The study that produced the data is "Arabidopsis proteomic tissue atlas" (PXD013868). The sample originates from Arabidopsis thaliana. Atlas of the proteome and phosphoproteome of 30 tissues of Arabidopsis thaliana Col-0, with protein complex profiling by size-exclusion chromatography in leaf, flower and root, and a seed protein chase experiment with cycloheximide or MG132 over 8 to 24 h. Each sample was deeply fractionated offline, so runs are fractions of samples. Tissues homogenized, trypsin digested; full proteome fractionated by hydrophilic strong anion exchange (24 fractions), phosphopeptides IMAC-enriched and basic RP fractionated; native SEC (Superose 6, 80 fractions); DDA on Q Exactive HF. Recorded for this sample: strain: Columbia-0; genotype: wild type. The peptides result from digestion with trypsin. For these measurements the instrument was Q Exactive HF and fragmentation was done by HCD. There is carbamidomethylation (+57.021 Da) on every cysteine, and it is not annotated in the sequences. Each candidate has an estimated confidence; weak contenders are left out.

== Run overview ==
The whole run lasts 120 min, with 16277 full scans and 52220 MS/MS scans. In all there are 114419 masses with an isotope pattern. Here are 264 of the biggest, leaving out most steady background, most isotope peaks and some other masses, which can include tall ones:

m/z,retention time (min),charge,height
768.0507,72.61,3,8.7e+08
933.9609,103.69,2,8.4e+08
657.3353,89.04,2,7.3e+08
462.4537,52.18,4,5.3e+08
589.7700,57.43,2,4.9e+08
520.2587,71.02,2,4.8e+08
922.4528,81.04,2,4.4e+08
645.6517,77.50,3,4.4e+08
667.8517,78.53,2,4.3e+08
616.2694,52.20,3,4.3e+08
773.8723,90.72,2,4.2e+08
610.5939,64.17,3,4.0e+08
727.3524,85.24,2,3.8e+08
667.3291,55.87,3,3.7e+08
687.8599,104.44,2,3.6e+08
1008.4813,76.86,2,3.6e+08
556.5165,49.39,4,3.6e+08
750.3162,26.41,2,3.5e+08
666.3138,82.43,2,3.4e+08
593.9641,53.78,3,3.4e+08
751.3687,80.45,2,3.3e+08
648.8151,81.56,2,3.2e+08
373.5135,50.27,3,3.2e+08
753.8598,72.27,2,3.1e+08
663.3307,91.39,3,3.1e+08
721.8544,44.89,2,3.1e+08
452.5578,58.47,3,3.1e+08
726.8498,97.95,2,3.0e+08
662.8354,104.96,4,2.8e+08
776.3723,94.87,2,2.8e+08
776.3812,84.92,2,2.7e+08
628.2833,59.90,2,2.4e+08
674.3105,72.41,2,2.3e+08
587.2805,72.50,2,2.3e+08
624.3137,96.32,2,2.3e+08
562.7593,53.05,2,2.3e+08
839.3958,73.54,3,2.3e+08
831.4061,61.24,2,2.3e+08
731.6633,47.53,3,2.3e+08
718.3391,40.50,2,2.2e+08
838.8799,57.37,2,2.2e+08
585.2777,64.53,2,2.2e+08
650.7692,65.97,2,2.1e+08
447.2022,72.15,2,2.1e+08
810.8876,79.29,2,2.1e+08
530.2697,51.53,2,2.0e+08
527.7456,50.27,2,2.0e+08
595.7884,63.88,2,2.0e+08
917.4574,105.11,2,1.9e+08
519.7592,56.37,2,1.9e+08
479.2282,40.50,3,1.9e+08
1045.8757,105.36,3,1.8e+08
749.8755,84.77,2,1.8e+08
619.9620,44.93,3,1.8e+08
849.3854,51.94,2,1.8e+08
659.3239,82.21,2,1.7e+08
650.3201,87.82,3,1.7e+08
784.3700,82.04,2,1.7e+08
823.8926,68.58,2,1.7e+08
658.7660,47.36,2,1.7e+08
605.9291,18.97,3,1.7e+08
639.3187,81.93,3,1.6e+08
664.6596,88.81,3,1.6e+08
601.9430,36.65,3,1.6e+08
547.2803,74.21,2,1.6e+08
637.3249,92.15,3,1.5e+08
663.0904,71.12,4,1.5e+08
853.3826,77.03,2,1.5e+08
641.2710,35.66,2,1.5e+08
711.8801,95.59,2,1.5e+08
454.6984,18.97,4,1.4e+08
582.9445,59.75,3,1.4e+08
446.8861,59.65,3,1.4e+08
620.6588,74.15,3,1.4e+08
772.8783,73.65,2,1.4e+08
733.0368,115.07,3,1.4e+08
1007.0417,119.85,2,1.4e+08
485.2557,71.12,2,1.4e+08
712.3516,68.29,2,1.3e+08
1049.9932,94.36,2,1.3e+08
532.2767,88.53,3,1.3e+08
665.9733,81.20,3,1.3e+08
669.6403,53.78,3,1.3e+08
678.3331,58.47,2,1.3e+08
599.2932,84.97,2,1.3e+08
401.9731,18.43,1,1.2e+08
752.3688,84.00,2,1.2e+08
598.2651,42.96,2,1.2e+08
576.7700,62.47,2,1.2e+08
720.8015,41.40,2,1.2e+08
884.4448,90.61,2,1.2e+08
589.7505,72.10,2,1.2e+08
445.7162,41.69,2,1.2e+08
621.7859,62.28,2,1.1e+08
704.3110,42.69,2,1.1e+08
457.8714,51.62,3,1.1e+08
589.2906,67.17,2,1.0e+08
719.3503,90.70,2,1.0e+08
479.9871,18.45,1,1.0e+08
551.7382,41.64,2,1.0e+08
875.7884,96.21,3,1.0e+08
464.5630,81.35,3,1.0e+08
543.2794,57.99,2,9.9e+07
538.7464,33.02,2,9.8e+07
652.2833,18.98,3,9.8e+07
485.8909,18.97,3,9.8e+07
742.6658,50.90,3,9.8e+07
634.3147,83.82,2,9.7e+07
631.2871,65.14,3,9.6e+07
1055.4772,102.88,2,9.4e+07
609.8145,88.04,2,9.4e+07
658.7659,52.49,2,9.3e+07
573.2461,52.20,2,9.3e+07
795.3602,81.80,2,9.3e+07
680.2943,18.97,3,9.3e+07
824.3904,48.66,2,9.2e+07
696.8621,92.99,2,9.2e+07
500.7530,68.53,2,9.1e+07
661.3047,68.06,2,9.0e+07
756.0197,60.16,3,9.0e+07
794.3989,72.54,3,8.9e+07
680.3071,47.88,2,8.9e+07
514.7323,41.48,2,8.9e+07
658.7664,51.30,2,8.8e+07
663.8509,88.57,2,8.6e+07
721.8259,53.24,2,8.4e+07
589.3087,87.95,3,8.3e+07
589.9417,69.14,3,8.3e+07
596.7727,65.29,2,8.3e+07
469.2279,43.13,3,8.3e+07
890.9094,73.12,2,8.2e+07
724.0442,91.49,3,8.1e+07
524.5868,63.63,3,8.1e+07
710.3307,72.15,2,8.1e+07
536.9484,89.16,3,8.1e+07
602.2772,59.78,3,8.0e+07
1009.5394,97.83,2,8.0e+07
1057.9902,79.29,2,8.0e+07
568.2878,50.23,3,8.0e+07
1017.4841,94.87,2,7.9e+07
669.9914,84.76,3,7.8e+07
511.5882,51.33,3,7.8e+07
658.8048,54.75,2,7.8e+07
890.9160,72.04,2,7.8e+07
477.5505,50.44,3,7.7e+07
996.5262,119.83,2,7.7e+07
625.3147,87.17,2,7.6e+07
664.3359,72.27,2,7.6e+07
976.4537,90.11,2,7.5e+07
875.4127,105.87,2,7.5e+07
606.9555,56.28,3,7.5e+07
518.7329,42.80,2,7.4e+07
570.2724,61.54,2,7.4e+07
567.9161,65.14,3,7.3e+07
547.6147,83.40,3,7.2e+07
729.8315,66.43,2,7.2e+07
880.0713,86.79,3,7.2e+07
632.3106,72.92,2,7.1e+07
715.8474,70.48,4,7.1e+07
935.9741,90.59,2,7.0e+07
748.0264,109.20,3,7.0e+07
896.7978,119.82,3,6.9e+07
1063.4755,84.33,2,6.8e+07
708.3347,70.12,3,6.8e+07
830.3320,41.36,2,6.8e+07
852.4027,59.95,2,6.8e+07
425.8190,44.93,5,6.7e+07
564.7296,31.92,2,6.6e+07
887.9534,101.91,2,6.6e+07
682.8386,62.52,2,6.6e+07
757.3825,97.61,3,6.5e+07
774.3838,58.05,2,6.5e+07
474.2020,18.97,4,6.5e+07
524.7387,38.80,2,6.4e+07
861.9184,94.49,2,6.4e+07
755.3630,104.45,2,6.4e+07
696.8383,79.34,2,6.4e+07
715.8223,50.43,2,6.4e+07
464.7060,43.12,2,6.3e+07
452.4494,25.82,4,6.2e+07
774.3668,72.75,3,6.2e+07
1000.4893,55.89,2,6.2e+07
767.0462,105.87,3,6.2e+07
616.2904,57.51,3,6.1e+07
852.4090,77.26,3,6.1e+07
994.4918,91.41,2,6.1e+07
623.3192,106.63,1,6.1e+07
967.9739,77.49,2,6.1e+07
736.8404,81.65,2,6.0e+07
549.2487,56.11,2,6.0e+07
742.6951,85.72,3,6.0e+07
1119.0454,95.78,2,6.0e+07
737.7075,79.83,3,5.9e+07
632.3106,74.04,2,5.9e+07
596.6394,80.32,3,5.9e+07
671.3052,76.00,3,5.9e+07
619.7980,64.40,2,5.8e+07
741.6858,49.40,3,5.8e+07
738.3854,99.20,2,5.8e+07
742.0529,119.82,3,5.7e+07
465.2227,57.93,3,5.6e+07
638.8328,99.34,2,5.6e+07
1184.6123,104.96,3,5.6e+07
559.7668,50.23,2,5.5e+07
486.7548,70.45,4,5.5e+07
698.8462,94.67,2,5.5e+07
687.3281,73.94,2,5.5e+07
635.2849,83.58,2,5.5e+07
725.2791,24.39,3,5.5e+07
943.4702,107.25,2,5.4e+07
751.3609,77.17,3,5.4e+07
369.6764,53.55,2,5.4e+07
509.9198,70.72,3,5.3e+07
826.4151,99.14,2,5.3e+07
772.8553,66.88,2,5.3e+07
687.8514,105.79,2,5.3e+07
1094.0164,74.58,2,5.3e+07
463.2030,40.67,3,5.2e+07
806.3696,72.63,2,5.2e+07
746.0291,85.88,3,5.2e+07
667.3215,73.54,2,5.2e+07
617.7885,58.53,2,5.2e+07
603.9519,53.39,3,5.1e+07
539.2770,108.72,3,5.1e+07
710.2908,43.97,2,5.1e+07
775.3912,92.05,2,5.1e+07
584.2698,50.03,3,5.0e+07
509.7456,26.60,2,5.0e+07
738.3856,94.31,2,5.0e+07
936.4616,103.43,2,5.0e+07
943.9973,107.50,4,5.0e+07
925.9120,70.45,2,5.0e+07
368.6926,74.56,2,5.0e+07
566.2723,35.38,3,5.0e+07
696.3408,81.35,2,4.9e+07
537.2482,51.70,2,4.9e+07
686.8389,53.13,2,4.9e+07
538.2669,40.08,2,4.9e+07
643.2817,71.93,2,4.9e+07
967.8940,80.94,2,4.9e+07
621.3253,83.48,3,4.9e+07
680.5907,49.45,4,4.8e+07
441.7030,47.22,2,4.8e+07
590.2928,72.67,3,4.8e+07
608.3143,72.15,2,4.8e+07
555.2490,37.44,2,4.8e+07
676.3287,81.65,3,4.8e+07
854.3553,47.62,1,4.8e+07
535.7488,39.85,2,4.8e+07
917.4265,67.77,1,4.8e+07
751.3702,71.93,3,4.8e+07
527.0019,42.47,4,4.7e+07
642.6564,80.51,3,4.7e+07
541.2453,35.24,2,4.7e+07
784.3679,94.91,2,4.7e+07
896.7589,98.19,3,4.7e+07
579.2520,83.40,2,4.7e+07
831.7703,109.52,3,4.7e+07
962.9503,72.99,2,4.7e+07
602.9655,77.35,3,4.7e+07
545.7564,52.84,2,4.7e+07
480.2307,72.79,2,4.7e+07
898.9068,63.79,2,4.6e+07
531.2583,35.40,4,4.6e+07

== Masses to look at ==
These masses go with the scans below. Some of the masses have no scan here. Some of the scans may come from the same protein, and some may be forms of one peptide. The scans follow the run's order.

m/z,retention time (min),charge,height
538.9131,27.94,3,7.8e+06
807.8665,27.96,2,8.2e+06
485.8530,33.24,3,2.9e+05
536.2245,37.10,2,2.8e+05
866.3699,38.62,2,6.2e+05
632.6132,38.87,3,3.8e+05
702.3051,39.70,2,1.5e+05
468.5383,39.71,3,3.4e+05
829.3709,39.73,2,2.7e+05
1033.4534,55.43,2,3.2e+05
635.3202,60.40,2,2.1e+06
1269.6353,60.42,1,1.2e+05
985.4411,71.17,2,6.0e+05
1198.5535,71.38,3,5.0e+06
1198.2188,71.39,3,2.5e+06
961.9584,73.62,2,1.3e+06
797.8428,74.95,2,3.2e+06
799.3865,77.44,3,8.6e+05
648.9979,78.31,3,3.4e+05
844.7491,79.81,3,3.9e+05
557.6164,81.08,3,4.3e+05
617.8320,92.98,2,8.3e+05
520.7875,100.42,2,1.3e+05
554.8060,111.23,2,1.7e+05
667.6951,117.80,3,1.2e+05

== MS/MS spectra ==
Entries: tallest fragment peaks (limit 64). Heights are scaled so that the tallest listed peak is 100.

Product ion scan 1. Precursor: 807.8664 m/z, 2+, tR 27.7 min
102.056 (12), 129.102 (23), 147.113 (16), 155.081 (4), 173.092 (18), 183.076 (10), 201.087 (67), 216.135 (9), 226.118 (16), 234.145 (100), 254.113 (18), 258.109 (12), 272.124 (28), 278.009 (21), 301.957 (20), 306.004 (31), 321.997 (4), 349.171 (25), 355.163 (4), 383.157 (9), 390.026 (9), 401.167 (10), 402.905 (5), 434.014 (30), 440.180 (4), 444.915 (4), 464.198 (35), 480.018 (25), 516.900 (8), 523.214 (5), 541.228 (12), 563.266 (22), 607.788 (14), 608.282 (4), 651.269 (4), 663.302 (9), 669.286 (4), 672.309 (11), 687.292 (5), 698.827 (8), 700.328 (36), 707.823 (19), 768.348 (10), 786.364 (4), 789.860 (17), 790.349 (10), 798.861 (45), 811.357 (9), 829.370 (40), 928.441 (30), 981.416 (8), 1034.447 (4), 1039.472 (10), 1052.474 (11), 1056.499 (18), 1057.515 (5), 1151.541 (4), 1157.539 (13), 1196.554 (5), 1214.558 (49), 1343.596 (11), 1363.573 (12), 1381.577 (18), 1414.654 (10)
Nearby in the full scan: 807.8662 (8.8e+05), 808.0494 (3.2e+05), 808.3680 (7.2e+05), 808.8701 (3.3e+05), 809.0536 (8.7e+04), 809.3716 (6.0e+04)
Call: EAAEGTQVEHVDDSK
ID confidence: 99%
From: Protein WVD2-like 5 (WDL5, Q94C48)
Ions assigned: a1 at 102.056 | y1-H2O at 129.102 | y1 at 147.113 | a2 at 173.092 | b2-H2O at 183.076 | b2 at 201.087 | y2-H2O at 216.135 | y2 at 234.145 | b3-H2O at 254.113 | internal AEG at 258.109 | b3 at 272.124 | y3 at 349.171 | b4-H2O at 383.157 | b4 at 401.167 | b5-H2O at 440.180 | y4 at 464.198 | b6-H2O at 541.228 | y5 at 563.266 | y11 2+ at 607.788 | y12-H2O 2+ at 663.302 | b7-H2O at 669.286 | y12 2+ at 672.309 | b7 at 687.292 | y13-H2O 2+ at 698.827 | y6 at 700.328 | y13 2+ at 707.823 | b8-H2O at 768.348 | b8 at 786.364 | precursor-H2O 2+ at 798.861 | y7-H2O at 811.357 | y7 at 829.370 | y8 at 928.441 | b10-H2O at 1034.447 | y9-NH3 at 1039.472 | b10 at 1052.474 | y9 at 1056.499 | b11 at 1151.541 | y10 at 1157.539 | y11-H2O at 1196.554 | y11 at 1214.558 | y12 at 1343.596 | b13-H2O at 1363.573 | b13 at 1381.577 | y13 at 1414.654

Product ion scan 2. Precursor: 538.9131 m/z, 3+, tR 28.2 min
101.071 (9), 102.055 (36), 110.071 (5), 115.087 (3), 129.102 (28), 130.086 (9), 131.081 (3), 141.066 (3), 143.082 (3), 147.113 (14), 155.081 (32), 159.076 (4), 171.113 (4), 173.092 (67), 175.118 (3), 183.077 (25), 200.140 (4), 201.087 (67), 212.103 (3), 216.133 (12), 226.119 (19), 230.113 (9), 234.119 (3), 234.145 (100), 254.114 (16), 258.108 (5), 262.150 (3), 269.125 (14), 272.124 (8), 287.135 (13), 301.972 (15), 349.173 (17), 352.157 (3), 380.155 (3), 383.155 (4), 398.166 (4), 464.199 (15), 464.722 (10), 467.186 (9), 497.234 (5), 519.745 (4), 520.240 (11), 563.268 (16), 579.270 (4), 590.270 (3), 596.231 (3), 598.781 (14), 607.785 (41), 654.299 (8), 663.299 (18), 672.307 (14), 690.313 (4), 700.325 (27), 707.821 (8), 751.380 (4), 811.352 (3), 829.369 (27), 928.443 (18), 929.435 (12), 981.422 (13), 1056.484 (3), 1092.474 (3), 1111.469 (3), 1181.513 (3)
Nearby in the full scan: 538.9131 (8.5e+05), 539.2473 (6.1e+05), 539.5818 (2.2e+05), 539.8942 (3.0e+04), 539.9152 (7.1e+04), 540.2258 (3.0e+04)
The same neutral mass as scan 1, in a different charge state. Recurring here: that scan's y4, y5, y6, y7, y8, y11 2+, y12 2+ and y13 2+.
Call: EAAEGTQVEHVDDSK
ID confidence: 99%
From: Protein WVD2-like 5 (WDL5, Q94C48)
Ions assigned: immonium Q at 101.071 | a1 at 102.055 | immonium H at 110.071 | internal AA-CO at 115.087 | y1-H2O at 129.102 | y1-NH3 at 130.086 | internal GT-CO at 131.081 | internal GT-H2O at 141.066 | internal AA at 143.082 | y1 at 147.113 | internal GT at 159.076 | a2 at 173.092 | b2-H2O at 183.077 | b2 at 201.087 | internal TQ-H2O at 212.103 | y2-H2O at 216.133 | internal TQ at 230.113 | y2 at 234.145 | b3-H2O at 254.114 | internal AEG at 258.108 | internal GTQ-H2O at 269.125 | b3 at 272.124 | internal GTQ at 287.135 | y3 at 349.173 | b4-H2O at 383.155 | y4 at 464.199 | y8 2+ at 464.722 | internal HVDD at 467.186 | y9-H2O 2+ at 519.745 | y9-NH3 2+ at 520.240 | y5 at 563.268 | y10 2+ at 579.270 | y11-H2O 2+ at 598.781 | y11 2+ at 607.785 | y12-H2O 2+ at 663.299 | y12 2+ at 672.307 | y6 at 700.325 | y13 2+ at 707.821 | y7-H2O at 811.352 | y7 at 829.369 | y8 at 928.443

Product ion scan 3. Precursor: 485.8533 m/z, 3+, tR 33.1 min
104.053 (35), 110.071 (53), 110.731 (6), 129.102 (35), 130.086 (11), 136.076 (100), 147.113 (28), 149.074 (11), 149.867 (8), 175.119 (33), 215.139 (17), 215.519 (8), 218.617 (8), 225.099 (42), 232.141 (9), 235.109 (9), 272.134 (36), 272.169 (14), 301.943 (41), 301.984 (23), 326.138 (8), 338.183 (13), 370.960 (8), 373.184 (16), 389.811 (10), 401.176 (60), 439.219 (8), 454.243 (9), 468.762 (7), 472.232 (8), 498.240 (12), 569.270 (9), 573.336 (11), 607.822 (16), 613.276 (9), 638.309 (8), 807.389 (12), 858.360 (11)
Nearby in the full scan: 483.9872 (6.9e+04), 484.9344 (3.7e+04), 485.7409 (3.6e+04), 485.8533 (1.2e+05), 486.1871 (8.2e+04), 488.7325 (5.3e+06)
Call: MCQEYMDHEGR
ID confidence: 90%
From: Protein ABIL3 (ABIL3, Q6NMC6) (or a close relative)
Ions assigned: immonium M at 104.053 | immonium H at 110.071 | immonium Y at 136.076 | y1 at 175.119 | y2 at 232.141 | y4 at 498.240 | y5 at 613.276

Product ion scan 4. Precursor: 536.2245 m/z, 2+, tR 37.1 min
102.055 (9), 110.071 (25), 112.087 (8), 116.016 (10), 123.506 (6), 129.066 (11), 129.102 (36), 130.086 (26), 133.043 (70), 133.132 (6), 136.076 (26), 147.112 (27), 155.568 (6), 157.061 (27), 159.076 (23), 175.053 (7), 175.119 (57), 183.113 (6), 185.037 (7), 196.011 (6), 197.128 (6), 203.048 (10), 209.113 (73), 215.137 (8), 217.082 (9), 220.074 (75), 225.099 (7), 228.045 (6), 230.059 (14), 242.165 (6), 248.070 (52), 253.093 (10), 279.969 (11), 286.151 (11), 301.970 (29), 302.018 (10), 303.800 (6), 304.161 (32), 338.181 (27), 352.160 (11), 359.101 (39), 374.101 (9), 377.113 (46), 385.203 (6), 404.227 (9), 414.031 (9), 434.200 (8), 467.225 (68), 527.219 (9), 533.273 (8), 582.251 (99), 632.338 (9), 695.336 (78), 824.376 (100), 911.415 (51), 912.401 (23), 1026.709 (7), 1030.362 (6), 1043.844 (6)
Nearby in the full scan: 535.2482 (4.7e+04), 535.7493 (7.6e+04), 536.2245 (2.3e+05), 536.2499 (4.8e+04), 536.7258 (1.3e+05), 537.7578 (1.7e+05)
Call: CSEIDYER
ID confidence: 99%
From: hypothetical protein (AT9943_LOCUS1605, A0A7G2DRL6)
Ions assigned: immonium E at 102.055 | immonium R-NH3 at 112.087 | a1 at 133.043 | immonium Y at 136.076 | y1 at 175.119 | internal SE at 217.082 | a2 at 220.074 | b2-H2O at 230.059 | b2 at 248.070 | y2-H2O at 286.151 | y2 at 304.161 | b3-H2O at 359.101 | b3 at 377.113 | y3 at 467.225 | precursor-H2O 2+ at 527.219 | y4 at 582.251 | y5 at 695.336 | y6 at 824.376 | y7 at 911.415

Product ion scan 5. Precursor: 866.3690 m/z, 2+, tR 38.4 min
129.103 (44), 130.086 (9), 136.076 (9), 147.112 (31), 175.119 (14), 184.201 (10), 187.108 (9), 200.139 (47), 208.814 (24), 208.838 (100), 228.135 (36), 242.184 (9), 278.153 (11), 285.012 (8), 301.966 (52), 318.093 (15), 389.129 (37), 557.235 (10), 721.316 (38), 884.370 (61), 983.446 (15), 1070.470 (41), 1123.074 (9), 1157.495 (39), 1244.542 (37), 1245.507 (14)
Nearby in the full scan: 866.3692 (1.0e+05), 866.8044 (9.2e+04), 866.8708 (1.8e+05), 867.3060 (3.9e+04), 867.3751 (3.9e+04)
Call: VSDDASSSVYTNSEDR
ID confidence: 99%
From: UDP-glycosyltransferase 71B1 (UGT71B1, Q9LSY9)
Ions assigned: immonium Y at 136.076 | y1 at 175.119 | b2 at 187.108 | internal SDD at 318.093 | internal SDDA at 389.129 | y6 at 721.316 | y7 at 884.370 | y8 at 983.446 | y9 at 1070.470 | y10 at 1157.495 | y11 at 1244.542

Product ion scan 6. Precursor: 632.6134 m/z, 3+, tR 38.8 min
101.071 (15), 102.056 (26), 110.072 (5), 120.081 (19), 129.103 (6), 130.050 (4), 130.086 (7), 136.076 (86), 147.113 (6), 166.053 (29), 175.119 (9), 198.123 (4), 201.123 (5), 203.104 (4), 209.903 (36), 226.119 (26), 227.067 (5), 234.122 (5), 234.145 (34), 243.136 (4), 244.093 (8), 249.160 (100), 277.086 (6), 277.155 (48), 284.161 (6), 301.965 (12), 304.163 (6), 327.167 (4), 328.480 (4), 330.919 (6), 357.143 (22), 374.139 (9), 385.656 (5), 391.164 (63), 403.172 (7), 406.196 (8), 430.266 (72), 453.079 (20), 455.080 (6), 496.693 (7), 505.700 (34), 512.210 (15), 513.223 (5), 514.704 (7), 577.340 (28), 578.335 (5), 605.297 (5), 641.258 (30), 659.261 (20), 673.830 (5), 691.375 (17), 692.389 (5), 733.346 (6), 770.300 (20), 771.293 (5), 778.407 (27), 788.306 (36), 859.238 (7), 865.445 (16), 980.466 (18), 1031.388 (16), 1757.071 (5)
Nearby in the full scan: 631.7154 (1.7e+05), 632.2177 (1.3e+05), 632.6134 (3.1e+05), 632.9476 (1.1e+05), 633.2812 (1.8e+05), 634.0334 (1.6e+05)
Call: EDREEEQDSSNFPVSK
ID confidence: 99%
From: Serine aminopeptidase S33 domain-containing protein (AXX17_At5g14450, A0A178UN89)
Ions assigned: immonium Q at 101.071 | a1 at 102.056 | immonium F at 120.081 | y1-H2O at 129.103 | y1-NH3 at 130.086 | y1 at 147.113 | b2-H2O at 227.067 | y2 at 234.145 | internal PVS at 284.161 | b6-H2O 2+ at 385.656 | y4 at 430.266 | b4-H2O at 512.210 | y5 at 577.340 | b5-H2O at 641.258 | b5 at 659.261 | y6 at 691.375 | b6-H2O at 770.300 | b6-NH3 at 771.293 | y7 at 778.407 | b6 at 788.306 | y8 at 865.445 | y9 at 980.466 | b8 at 1031.388

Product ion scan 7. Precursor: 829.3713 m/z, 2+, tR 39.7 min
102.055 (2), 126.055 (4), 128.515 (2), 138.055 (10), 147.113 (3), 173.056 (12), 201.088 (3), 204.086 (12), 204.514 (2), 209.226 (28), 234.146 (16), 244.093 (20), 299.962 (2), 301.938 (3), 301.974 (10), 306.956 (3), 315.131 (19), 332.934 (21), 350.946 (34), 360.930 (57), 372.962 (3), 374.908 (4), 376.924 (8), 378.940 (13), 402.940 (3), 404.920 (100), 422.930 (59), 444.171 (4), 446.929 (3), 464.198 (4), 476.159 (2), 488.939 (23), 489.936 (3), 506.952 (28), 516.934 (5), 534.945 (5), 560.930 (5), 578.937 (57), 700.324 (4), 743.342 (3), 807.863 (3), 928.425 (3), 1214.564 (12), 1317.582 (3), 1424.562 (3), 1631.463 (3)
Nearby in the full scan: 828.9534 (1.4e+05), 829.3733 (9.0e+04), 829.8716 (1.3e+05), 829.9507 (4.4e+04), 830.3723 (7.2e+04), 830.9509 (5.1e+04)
Compared with scan 1, this peptide measures about 43.01 Da heavier. The peaks in common include scan 1's y1, y2, y4, y6, y8 and y11. Shifted by that mass: that scan's b2 to 244.093, b3 to 315.131, b4 to 444.171.
Call: [+43.0058]-EAAEGTQVEHVDDSK
ID confidence: 90%
From: Protein WVD2-like 5 (WDL5, Q94C48)
Ions assigned: immonium E at 102.055 | y1 at 147.113 | b1 at 173.056 | y2 at 234.146 | b2 at 244.093 | b3 at 315.131 | b4 at 444.171 | y4 at 464.198 | y6 at 700.324 | y14 2+ at 743.342 | y8 at 928.425 | y11 at 1214.564

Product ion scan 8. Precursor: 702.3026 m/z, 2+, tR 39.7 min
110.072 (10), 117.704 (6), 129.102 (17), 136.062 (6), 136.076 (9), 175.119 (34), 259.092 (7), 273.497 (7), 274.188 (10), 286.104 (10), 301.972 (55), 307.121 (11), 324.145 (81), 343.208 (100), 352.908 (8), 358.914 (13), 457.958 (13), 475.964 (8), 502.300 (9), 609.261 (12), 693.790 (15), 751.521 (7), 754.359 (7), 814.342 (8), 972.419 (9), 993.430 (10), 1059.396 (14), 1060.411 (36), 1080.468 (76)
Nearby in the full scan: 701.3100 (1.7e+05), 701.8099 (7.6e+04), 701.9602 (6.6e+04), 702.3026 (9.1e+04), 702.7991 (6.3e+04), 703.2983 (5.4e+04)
Call: WHSCSEDVEVR
ID confidence: 99%
From: Neurofilament light protein (At5g25070, Q8L4Q6)
Ions assigned: immonium H at 110.072 | y1 at 175.119 | y2 at 274.188 | b2 at 324.145 | y4 at 502.300 | y10 2+ at 609.261 | precursor-NH3 2+ at 693.790 | y8 at 993.430 | y9 at 1080.468

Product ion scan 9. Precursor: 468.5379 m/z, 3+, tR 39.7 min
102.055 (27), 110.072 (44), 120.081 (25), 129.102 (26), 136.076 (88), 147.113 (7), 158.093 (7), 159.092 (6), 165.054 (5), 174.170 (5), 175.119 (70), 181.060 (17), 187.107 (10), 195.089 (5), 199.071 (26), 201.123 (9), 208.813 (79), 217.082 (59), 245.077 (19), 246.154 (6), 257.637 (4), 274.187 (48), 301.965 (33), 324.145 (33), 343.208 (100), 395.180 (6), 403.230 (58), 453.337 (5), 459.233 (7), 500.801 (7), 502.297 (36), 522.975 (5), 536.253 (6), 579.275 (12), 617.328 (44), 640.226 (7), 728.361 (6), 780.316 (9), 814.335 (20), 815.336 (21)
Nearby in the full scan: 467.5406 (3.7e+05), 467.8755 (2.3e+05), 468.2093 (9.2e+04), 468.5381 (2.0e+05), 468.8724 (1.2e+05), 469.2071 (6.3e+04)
Same neutral mass as scan 8, in a different charge state and at about the same time. Shared peaks include scan 8's b2, y1, y2 and y4.
Call: WHSCSEDVEVR
ID confidence: 99%
From: Neurofilament light protein (At5g25070, Q8L4Q6)
Ions assigned: immonium E at 102.055 | immonium H at 110.072 | y1-NH3 at 158.093 | immonium W at 159.092 | y1 at 175.119 | y2 at 274.187 | b2 at 324.145 | y3 at 403.230 | y4 at 502.297 | y5 at 617.328 | b5-H2O at 640.226 | y6-H2O at 728.361

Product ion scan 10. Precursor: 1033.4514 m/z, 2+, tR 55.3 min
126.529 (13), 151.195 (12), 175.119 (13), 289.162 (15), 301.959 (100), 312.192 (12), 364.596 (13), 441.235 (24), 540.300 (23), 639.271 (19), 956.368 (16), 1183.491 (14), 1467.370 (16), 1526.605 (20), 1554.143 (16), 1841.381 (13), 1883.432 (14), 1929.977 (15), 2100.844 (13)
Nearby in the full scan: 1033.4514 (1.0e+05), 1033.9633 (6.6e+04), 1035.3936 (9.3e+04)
Call: TPLEVNNDGGLSDDTM[+15.9949]ESR
ID confidence: 90%
From: Ubiquitin carboxyl-terminal hydrolase-related protein (At3g47910, F4JCR3)
Ions assigned: y1 at 175.119 | b3 at 312.192 | b4 at 441.235 | b5 at 540.300 | y5 at 639.271 | y8 at 956.368 | y11 at 1183.491 | y14 at 1526.605

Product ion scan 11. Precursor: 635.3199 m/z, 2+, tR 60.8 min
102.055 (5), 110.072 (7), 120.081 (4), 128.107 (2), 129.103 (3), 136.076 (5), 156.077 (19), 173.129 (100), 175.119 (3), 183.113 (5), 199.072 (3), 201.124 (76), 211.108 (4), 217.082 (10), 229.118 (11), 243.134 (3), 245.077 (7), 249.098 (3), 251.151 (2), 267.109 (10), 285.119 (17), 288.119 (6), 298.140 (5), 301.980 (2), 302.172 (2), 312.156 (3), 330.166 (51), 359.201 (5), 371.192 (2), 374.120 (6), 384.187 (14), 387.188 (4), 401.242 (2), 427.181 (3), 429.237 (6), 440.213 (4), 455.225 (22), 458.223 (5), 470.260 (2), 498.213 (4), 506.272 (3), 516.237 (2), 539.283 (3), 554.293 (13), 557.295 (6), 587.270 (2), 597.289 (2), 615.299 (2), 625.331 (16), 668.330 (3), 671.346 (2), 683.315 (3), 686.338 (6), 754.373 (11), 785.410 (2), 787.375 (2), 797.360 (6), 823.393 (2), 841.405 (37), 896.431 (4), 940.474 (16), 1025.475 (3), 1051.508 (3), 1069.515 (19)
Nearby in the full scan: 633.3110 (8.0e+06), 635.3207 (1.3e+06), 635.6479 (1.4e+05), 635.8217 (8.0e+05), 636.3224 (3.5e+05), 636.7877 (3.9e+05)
Call: SIEVSEAVAVEH
ID confidence: 99%
From: Protein WVD2-like 5 (WDL5, Q94C48)
Ions assigned: immonium E at 102.055 | immonium H at 110.072 | y1 at 156.077 | a2 at 173.129 | b2-H2O at 183.113 | internal SE-H2O at 199.072 | b2 at 201.124 | internal EV-H2O at 211.108 | internal SE at 217.082 | internal EV at 229.118 | internal IE at 243.134 | y2-H2O at 267.109 | y2 at 285.119 | internal SEA at 288.119 | a3 at 302.172 | b3-H2O at 312.156 | b3 at 330.166 | internal EAVA at 371.192 | y3 at 384.187 | internal VSEA at 387.188 | a4 at 401.242 | b4 at 429.237 | y4 at 455.225 | y5 at 554.293 | y6 at 625.331 | y7 at 754.373 | y8-H2O at 823.393 | y8 at 841.405 | y9 at 940.474 | y10-H2O at 1051.508 | y10 at 1069.515

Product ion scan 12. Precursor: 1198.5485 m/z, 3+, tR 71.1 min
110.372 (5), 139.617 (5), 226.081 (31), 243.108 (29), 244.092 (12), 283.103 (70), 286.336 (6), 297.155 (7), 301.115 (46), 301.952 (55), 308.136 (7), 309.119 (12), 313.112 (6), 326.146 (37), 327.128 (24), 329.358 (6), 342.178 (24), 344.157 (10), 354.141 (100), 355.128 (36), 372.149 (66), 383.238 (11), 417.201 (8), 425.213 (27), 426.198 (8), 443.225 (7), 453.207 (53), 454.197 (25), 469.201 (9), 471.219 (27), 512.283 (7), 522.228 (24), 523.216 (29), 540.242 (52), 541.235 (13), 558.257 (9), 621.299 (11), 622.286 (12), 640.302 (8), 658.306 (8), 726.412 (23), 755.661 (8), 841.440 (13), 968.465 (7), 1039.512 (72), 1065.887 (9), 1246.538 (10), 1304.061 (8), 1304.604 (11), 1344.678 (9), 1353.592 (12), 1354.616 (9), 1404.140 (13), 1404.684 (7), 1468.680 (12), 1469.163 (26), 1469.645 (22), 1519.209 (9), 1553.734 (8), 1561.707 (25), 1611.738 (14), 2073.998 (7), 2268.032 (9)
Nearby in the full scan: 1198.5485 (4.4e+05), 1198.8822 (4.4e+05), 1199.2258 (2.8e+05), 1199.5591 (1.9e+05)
Call: ENGAVSVETVDTTSESQNENSANSSTLDTIEHVK selected as M+1
ID confidence: 50%
Other contenders: ENGAVSVETVDTTSESQNENSAN[+0.9840]SSTLDTIEHVK - 20%; ENGAVSVETVDTTSESQNEN[+0.9840]SANSSTLDTIEHVK - 10%; ENGAVSVETVDTTSESQN[+0.9840]ENSANSSTLDTIEHVK - 10%
From: Protein WVD2-like 5 (WDL5, Q94C48)
Ions assigned, assuming the first: b2-H2O at 226.081 | internal QN at 243.108 | b2 at 244.092 | b3-H2O at 283.103 | b3 at 301.115 | internal NGAV at 342.178 | a4 at 344.157 | b4-H2O at 354.141 | b4-NH3 at 355.128 | b4 at 372.149 | y3 at 383.238 | a5 at 443.225 | b5-H2O at 453.207 | b5-NH3 at 454.197 | b5 at 471.219 | y4 at 512.283 | b6-H2O at 540.242 | b6-NH3 at 541.235 | b6 at 558.257 | b7-NH3 at 640.302 | y6 at 726.412 | y7 at 841.440 | b10-H2O at 968.465 | y24 2+ at 1304.061 | y26 2+ at 1404.140 | y27 2+ at 1468.680 | y29 2+ at 1561.707 | y19 at 2073.998

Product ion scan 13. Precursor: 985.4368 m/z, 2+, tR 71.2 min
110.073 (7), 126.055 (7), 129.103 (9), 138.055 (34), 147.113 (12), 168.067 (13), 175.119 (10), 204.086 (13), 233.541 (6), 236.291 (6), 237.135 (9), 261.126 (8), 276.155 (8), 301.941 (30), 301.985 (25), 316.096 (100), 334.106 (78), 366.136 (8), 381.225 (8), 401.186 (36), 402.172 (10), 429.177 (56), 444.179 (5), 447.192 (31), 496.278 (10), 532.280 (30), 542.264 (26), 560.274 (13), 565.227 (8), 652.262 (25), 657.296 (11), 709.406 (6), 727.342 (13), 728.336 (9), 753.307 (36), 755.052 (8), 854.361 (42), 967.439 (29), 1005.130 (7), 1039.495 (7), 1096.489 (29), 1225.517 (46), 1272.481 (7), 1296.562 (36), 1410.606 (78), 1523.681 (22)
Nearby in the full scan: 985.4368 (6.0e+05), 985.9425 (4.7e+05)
Call: EGM[+15.9949]LLNAEELTTSCEEK
ID confidence: 99%
From: UDENN domain-containing protein (At2g20320, A0A5S9WZH8)
Ions assigned: y1-H2O at 129.103 | y1 at 147.113 | internal M[+15.9949]L at 261.126 | y2 at 276.155 | b3-H2O at 316.096 | b3 at 334.106 | b4-H2O at 429.177 | b4 at 447.192 | b5-CH4SO at 496.278 | a5 at 532.280 | b5-H2O at 542.264 | b5 at 560.274 | y4 at 565.227 | y5 at 652.262 | b6-NH3 at 657.296 | b7-H2O at 727.342 | b7-NH3 at 728.336 | y6 at 753.307 | y7 at 854.361 | y8 at 967.439 | y9 at 1096.489 | y10 at 1225.517 | y11 at 1296.562 | y12 at 1410.606 | y13 at 1523.681

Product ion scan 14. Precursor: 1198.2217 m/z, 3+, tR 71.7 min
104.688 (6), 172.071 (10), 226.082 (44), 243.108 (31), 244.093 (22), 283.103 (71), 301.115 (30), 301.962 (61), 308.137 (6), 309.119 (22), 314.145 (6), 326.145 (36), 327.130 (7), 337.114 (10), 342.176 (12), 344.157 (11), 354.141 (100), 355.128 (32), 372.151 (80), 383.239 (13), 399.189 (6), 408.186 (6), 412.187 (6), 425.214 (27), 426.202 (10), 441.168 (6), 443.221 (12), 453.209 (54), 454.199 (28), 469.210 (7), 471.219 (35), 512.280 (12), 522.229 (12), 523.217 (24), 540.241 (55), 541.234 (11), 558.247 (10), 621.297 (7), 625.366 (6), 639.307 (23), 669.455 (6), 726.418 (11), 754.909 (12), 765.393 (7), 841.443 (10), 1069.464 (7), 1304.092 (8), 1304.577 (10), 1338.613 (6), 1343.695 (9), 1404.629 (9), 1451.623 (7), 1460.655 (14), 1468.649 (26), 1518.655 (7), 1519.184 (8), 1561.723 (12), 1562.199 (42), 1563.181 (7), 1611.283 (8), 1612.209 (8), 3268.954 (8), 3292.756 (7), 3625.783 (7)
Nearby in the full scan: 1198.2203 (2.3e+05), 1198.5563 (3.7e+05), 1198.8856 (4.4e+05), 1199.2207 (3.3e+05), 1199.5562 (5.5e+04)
Call: ENGAVSVETVDTTSESQNENSANSSTLDTIEHVK
ID confidence: 90%
From: Protein WVD2-like 5 (WDL5, Q94C48)
Ions assigned: internal NG at 172.071 | b2-H2O at 226.082 | internal QN at 243.108 | b2 at 244.093 | b3-H2O at 283.103 | b3 at 301.115 | internal NGAV at 342.176 | a4 at 344.157 | b4-H2O at 354.141 | b4-NH3 at 355.128 | b4 at 372.151 | y3 at 383.239 | a5 at 443.221 | b5-H2O at 453.209 | b5-NH3 at 454.199 | b5 at 471.219 | y4 at 512.280 | b6-H2O at 540.241 | b6-NH3 at 541.234 | b6 at 558.247 | y5 at 625.366 | b7-H2O at 639.307 | y6 at 726.418 | y7 at 841.443 | y24 2+ at 1304.092 | y12 at 1343.695 | y27 2+ at 1468.649 | y29 2+ at 1561.723

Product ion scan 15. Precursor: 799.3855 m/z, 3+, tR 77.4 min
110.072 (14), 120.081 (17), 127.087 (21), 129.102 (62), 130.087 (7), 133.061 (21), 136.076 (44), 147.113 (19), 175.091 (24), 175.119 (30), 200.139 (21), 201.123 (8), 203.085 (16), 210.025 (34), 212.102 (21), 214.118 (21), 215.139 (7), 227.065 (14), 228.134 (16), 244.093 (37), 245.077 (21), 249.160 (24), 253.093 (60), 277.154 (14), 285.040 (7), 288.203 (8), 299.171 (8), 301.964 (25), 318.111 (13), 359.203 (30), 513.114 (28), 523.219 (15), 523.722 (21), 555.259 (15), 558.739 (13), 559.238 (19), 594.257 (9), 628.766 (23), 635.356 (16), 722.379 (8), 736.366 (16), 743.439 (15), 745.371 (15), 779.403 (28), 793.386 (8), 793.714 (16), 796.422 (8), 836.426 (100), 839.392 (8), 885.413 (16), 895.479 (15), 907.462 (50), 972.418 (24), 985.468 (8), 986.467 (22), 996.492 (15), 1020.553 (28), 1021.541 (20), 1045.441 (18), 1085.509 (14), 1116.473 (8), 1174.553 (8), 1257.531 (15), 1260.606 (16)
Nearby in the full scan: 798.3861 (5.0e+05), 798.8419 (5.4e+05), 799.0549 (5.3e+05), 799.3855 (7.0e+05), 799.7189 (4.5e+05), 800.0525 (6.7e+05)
Call: DHNNDSLQLVCGYHSLAIPSR
ID confidence: 90%
From: UDENN domain-containing protein (At2g20320, A0A5S9WZH8)
Ions assigned: immonium H at 110.072 | immonium Y at 136.076 | y1 at 175.119 | y4-NH3 2+ at 228.134 | b2 at 253.093 | y3 at 359.203 | y7 at 743.439 | precursor-H2O 3+ at 793.386 | precursor-NH3 3+ at 793.714 | y11 at 1260.606
Looks chimeric with: KEEEEEEAAAASVIAGGSPYSIR/3 at m/z 798.39, with y2 at 288.203 | y6 at 722.379 | y7 at 779.403 | y8 at 836.426 | y9 at 907.462 | b10 at 1116.473

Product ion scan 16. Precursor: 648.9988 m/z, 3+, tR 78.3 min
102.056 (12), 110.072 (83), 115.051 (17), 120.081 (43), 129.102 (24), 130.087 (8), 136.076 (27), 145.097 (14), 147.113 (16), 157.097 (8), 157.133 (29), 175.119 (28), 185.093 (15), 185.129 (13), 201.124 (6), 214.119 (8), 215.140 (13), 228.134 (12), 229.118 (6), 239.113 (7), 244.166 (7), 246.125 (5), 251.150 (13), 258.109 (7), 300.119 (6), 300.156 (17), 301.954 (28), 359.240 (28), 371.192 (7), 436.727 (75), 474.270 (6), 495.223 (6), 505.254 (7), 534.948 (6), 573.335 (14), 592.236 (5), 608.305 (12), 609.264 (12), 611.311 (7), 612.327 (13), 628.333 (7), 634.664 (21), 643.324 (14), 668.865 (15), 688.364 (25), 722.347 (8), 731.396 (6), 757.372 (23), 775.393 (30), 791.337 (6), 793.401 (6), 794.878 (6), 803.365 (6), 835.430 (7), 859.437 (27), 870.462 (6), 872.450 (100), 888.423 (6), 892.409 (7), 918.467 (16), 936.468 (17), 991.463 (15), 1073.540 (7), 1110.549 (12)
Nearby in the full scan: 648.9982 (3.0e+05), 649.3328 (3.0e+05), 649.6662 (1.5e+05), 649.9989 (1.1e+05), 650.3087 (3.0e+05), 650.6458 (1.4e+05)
Call: [+43.0058]-ALDEHLITHPSDVDALR
ID confidence: 80%
From: Uncharacterized protein (At3g53560, A0A384KTJ9), if the peptide is right
Ions assigned: immonium E at 102.056 | immonium H at 110.072 | b1 at 115.051 | internal PS-CO at 157.097 | internal AL-CO at 157.133 | y1 at 175.119 | internal PS at 185.093 | internal AL at 185.129 | internal LD-CO at 201.124 | internal IT at 215.140 | b2 at 228.134 | internal LD at 229.118 | internal TH at 239.113 | internal HL at 251.150 | internal PSD at 300.119 | internal DAL at 300.156 | y3 at 359.240 | y8 2+ at 436.727 | y4 at 474.270 | internal LDEH at 495.223 | y9 2+ at 505.254 | y14 3+ at 534.948 | y5 at 573.335 | b5 at 609.264 | y11 2+ at 612.327 | precursor-NH3 3+ at 643.324 | y12 2+ at 668.865 | y6 at 688.364 | b6 at 722.347 | y7 at 775.393 | y14-NH3 2+ at 793.401 | b7 at 835.430 | y15 2+ at 859.437 | y8 at 872.450 | b8-H2O at 918.467 | b8 at 936.468 | b9 at 1073.540 | y10 at 1110.549

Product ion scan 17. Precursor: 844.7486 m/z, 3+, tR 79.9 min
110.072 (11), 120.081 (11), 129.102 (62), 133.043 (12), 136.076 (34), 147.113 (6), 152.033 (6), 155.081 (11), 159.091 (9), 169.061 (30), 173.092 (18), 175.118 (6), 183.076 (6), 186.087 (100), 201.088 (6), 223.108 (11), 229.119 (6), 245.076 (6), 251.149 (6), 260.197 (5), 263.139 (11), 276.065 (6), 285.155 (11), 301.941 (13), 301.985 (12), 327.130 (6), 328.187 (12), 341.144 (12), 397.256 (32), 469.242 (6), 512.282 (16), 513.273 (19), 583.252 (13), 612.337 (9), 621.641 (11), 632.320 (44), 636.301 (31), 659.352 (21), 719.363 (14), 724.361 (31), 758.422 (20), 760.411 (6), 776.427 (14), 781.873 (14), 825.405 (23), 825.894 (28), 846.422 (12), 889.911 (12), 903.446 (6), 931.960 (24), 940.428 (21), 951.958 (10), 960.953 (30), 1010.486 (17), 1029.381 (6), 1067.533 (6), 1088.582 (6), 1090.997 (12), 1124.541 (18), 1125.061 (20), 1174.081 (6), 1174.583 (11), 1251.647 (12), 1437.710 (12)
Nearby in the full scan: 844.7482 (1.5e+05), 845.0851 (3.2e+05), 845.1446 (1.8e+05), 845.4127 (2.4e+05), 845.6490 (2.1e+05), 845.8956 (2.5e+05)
Call: GQVDLVTETDKGCEELVFN[+0.9840]HLK
ID confidence: 90%
From: Inositol-phosphate phosphatase (VTC4, Q9M8S8)
Ions assigned: immonium H at 110.072 | immonium F at 120.081 | y1-H2O at 129.102 | immonium C(cam) at 133.043 | y1 at 147.113 | b2-NH3 at 169.061 | b2 at 186.087 | internal DL at 229.119 | internal HL at 251.149 | y2 at 260.197 | b3 at 285.155 | internal VDL at 328.187 | y3 at 397.256 | y4 at 512.282 | b5 at 513.273 | b6 at 612.337 | y10-H2O 2+ at 636.301 | y5 at 659.352 | y6 at 758.422 | b8-NH3 at 825.405 | y16-H2O 2+ at 951.958 | y16 2+ at 960.953 | y17 2+ at 1010.486 | y19 2+ at 1124.541 | y20 2+ at 1174.081 | y20 2+ iso1 at 1174.583

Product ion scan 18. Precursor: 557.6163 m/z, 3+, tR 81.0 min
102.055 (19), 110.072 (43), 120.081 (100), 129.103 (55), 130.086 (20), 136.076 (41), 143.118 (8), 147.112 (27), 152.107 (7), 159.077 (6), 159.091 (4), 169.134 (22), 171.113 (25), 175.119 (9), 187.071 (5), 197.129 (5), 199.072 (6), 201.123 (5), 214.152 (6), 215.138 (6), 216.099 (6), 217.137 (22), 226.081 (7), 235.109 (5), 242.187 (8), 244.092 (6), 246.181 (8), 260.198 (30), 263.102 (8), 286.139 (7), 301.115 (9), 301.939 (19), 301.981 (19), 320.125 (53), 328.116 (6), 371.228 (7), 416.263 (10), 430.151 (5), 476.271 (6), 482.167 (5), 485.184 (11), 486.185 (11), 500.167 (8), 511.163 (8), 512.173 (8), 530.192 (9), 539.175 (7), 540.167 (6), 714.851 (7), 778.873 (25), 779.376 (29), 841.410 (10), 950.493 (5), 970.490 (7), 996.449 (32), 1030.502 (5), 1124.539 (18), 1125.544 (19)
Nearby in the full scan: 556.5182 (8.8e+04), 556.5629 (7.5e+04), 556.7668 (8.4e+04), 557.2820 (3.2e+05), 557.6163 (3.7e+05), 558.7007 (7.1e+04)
Call: IGDFIKEDEFSELK selected as M+1
ID confidence: 99%
From: Serine aminopeptidase S33 domain-containing protein (AXX17_At5g14450, A0A178UN89)
Ions assigned: immonium E at 102.055 | immonium F at 120.081 | y1-H2O at 129.103 | y1-NH3 at 130.086 | a2 at 143.118 | y1 at 147.112 | b2 at 171.113 | y2-H2O at 242.187 | y2 at 260.198 | b3 at 286.139 | internal GDF at 320.125 | y3-H2O at 371.228 | y4 at 476.271 | y13 2+ at 778.873 | y13 2+ iso1 at 779.376 | y8 at 996.449 | y9 at 1124.539 | y9 iso1 at 1125.544

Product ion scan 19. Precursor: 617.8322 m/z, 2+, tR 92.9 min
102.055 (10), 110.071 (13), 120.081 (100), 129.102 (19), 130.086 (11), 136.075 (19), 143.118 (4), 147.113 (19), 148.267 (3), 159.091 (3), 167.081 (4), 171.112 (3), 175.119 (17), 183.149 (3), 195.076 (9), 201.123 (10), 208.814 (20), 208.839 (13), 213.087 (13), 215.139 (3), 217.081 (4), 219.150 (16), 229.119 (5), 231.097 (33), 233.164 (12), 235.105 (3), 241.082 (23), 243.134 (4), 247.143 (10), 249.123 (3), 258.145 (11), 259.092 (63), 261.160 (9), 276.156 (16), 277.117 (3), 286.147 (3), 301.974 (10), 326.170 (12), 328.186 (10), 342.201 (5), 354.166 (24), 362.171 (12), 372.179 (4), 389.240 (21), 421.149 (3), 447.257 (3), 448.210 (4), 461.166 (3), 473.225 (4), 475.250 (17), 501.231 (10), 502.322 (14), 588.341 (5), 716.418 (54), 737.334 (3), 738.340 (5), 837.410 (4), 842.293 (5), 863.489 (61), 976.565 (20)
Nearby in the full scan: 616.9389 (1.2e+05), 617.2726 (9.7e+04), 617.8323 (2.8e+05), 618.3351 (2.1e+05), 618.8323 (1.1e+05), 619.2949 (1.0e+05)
Call: EEIFVDIIEK
ID confidence: 99%
From: AP-4 complex subunit mu (AP4M, Q9SB50)
Ions assigned: a1 at 102.055 | immonium F at 120.081 | y1-H2O at 129.102 | y1-NH3 at 130.086 | y1 at 147.113 | internal DI-CO at 201.123 | internal EI-CO at 215.139 | internal FV-CO at 219.150 | internal DI at 229.119 | a2 at 231.097 | internal IF-CO at 233.164 | b2-H2O at 241.082 | internal EI at 243.134 | internal FV at 247.143 | y2-H2O at 258.145 | b2 at 259.092 | internal IF at 261.160 | y2 at 276.156 | internal VDI at 328.186 | internal DII at 342.201 | b3-H2O at 354.166 | internal FVD at 362.171 | b3 at 372.179 | y3 at 389.240 | b4-H2O at 501.231 | y4 at 502.322 | y6 at 716.418 | y7 at 863.489 | y8 at 976.565

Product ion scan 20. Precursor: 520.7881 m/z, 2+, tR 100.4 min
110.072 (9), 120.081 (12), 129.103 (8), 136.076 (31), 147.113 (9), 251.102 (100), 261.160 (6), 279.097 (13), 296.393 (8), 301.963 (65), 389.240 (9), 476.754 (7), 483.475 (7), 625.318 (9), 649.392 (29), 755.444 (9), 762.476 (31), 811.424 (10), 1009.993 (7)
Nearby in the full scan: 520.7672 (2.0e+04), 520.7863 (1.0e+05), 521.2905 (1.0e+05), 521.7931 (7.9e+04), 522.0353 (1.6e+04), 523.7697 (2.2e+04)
Call: DYLFLLEK
ID confidence: 99%
From: Gamma-glutamylcyclotransferase 2-2 (GGCT2;2, Q84MC1)
Ions assigned: immonium F at 120.081 | y1-H2O at 129.103 | immonium Y at 136.076 | y1 at 147.113 | a2 at 251.102 | internal LF at 261.160 | b2 at 279.097 | y3 at 389.240 | y5 at 649.392 | y6 at 762.476

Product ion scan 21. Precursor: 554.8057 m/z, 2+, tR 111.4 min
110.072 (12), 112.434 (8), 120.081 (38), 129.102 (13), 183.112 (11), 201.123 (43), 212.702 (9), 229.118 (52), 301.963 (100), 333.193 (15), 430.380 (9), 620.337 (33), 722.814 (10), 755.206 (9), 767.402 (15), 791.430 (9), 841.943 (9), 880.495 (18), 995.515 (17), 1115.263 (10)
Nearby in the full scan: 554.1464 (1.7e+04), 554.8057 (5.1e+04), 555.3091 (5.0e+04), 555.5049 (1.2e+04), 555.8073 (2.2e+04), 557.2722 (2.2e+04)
Call: IDLFSSLWK
ID confidence: 99%
From: Hydroxyproline O-galactosyltransferase GALT5 (GALT5, Q8RX55)
Ions assigned: immonium F at 120.081 | y1-H2O at 129.102 | a2 at 201.123 | b2 at 229.118 | y2 at 333.193 | y5 at 620.337 | y6 at 767.402 | y7 at 880.495 | y8 at 995.515

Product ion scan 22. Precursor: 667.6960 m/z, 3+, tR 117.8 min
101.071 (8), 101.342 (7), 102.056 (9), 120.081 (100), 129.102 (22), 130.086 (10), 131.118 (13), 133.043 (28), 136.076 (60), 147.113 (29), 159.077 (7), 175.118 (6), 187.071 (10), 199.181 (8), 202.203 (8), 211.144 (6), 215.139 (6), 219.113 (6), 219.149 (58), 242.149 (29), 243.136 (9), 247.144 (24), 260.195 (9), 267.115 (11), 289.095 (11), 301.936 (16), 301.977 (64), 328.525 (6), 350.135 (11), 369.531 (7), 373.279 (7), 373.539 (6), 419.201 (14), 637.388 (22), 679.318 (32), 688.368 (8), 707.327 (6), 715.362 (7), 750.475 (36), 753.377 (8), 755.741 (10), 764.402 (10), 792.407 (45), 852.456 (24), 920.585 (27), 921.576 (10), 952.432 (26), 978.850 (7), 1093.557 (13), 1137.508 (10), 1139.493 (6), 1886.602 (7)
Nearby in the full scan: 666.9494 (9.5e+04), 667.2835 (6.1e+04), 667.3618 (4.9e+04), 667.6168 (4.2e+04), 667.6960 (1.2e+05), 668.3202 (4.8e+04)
Call: DFRPYLCQGIIYTLLK selected as M+1
ID confidence: 99%
From: Uncharacterized protein (At3g53560, A0A384KTJ9)
Ions assigned: immonium Q at 101.071 | immonium F at 120.081 | y1-H2O at 129.102 | y1-NH3 at 130.086 | immonium C(cam) at 133.043 | immonium Y at 136.076 | y1 at 147.113 | internal TL at 215.139 | y2 at 260.195 | internal CQ at 289.095 | y3 at 373.279 | b3 at 419.201 | y5 at 637.388 | b5 at 679.318 | y6 at 750.475 | a6 at 764.402 | b6 at 792.407 | y8 at 920.585 | b7 at 952.432 | b9 at 1137.508

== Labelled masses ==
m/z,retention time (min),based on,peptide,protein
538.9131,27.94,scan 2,EAAEGTQVEHVDDSK,WDL5
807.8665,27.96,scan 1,EAAEGTQVEHVDDSK,WDL5
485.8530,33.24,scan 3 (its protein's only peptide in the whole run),MCQEYMDHEGR,ABIL3 (or a close relative) (rests on one peptide)
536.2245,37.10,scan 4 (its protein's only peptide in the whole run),CSEIDYER,hypothetical protein (A0A7G2DRL6) (rests on one peptide)
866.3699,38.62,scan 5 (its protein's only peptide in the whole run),VSDDASSSVYTNSEDR,UGT71B1 (rests on one peptide)
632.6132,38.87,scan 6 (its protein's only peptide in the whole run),EDREEEQDSSNFPVSK,Serine aminopeptidase S33 domain-containing protein (A0A178UN89) (rests on one peptide)
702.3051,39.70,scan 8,WHSCSEDVEVR,Neurofilament light protein (Q8L4Q6)
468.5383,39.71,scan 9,WHSCSEDVEVR,Neurofilament light protein (Q8L4Q6)
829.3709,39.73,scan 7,[+43.0058]-EAAEGTQVEHVDDSK,WDL5
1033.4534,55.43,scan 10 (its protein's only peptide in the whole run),TPLEVNNDGGLSDDTM[+15.9949]ESR,Ubiquitin carboxyl-terminal hydrolase-related protein (F4JCR3) (rests on one peptide)
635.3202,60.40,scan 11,SIEVSEAVAVEH,WDL5
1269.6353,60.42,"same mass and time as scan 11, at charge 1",SIEVSEAVAVEH,WDL5
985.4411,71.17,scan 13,EGM[+15.9949]LLNAEELTTSCEEK,UDENN domain-containing protein (A0A5S9WZH8)
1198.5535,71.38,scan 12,ENGAVSVETVDTTSESQNENSANSSTLDTIEHVK selected as M+1 (uncertain),WDL5
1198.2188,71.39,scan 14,ENGAVSVETVDTTSESQNENSANSSTLDTIEHVK,WDL5
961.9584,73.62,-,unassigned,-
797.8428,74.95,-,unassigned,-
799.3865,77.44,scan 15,DHNNDSLQLVCGYHSLAIPSR,UDENN domain-containing protein (A0A5S9WZH8)
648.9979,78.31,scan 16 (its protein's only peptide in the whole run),[+43.0058]-ALDEHLITHPSDVDALR (uncertain),"Uncharacterized protein (A0A384KTJ9), if the peptide is right (rests on one peptide)"
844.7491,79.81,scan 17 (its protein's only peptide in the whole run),GQVDLVTETDKGCEELVFN[+0.9840]HLK,VTC4 (rests on one peptide)
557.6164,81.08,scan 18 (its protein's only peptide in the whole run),IGDFIKEDEFSELK selected as M+1,Serine aminopeptidase S33 domain-containing protein (A0A178UN89) (rests on one peptide)
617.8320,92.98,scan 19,EEIFVDIIEK,AP4M
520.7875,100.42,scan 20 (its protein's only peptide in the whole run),DYLFLLEK,GGCT2;2 (rests on one peptide)
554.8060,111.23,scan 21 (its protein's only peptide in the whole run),IDLFSSLWK,GALT5 (rests on one peptide)
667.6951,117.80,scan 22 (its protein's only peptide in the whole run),DFRPYLCQGIIYTLLK selected as M+1,Uncharacterized protein (A0A384KTJ9) (rests on one peptide)

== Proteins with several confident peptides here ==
- Scans 1, 2, 7, 11, 12 and 14: 3 peptides of Protein WVD2-like 5 (WDL5, Q94C48). These scans cover residues 30-78 and 426-437 of its 437 residues.
- Scans 6 and 18: 2 peptides of Serine aminopeptidase S33 domain-containing protein (AXX17_At5g14450, A0A178UN89). These scans cover residues 467-480 and 638-653 of its 987 residues.
- Scans 13 and 15: 2 peptides of UDENN domain-containing protein (At2g20320, A0A5S9WZH8). These scans cover residues 55-71 and 724-744 of its 1029 residues.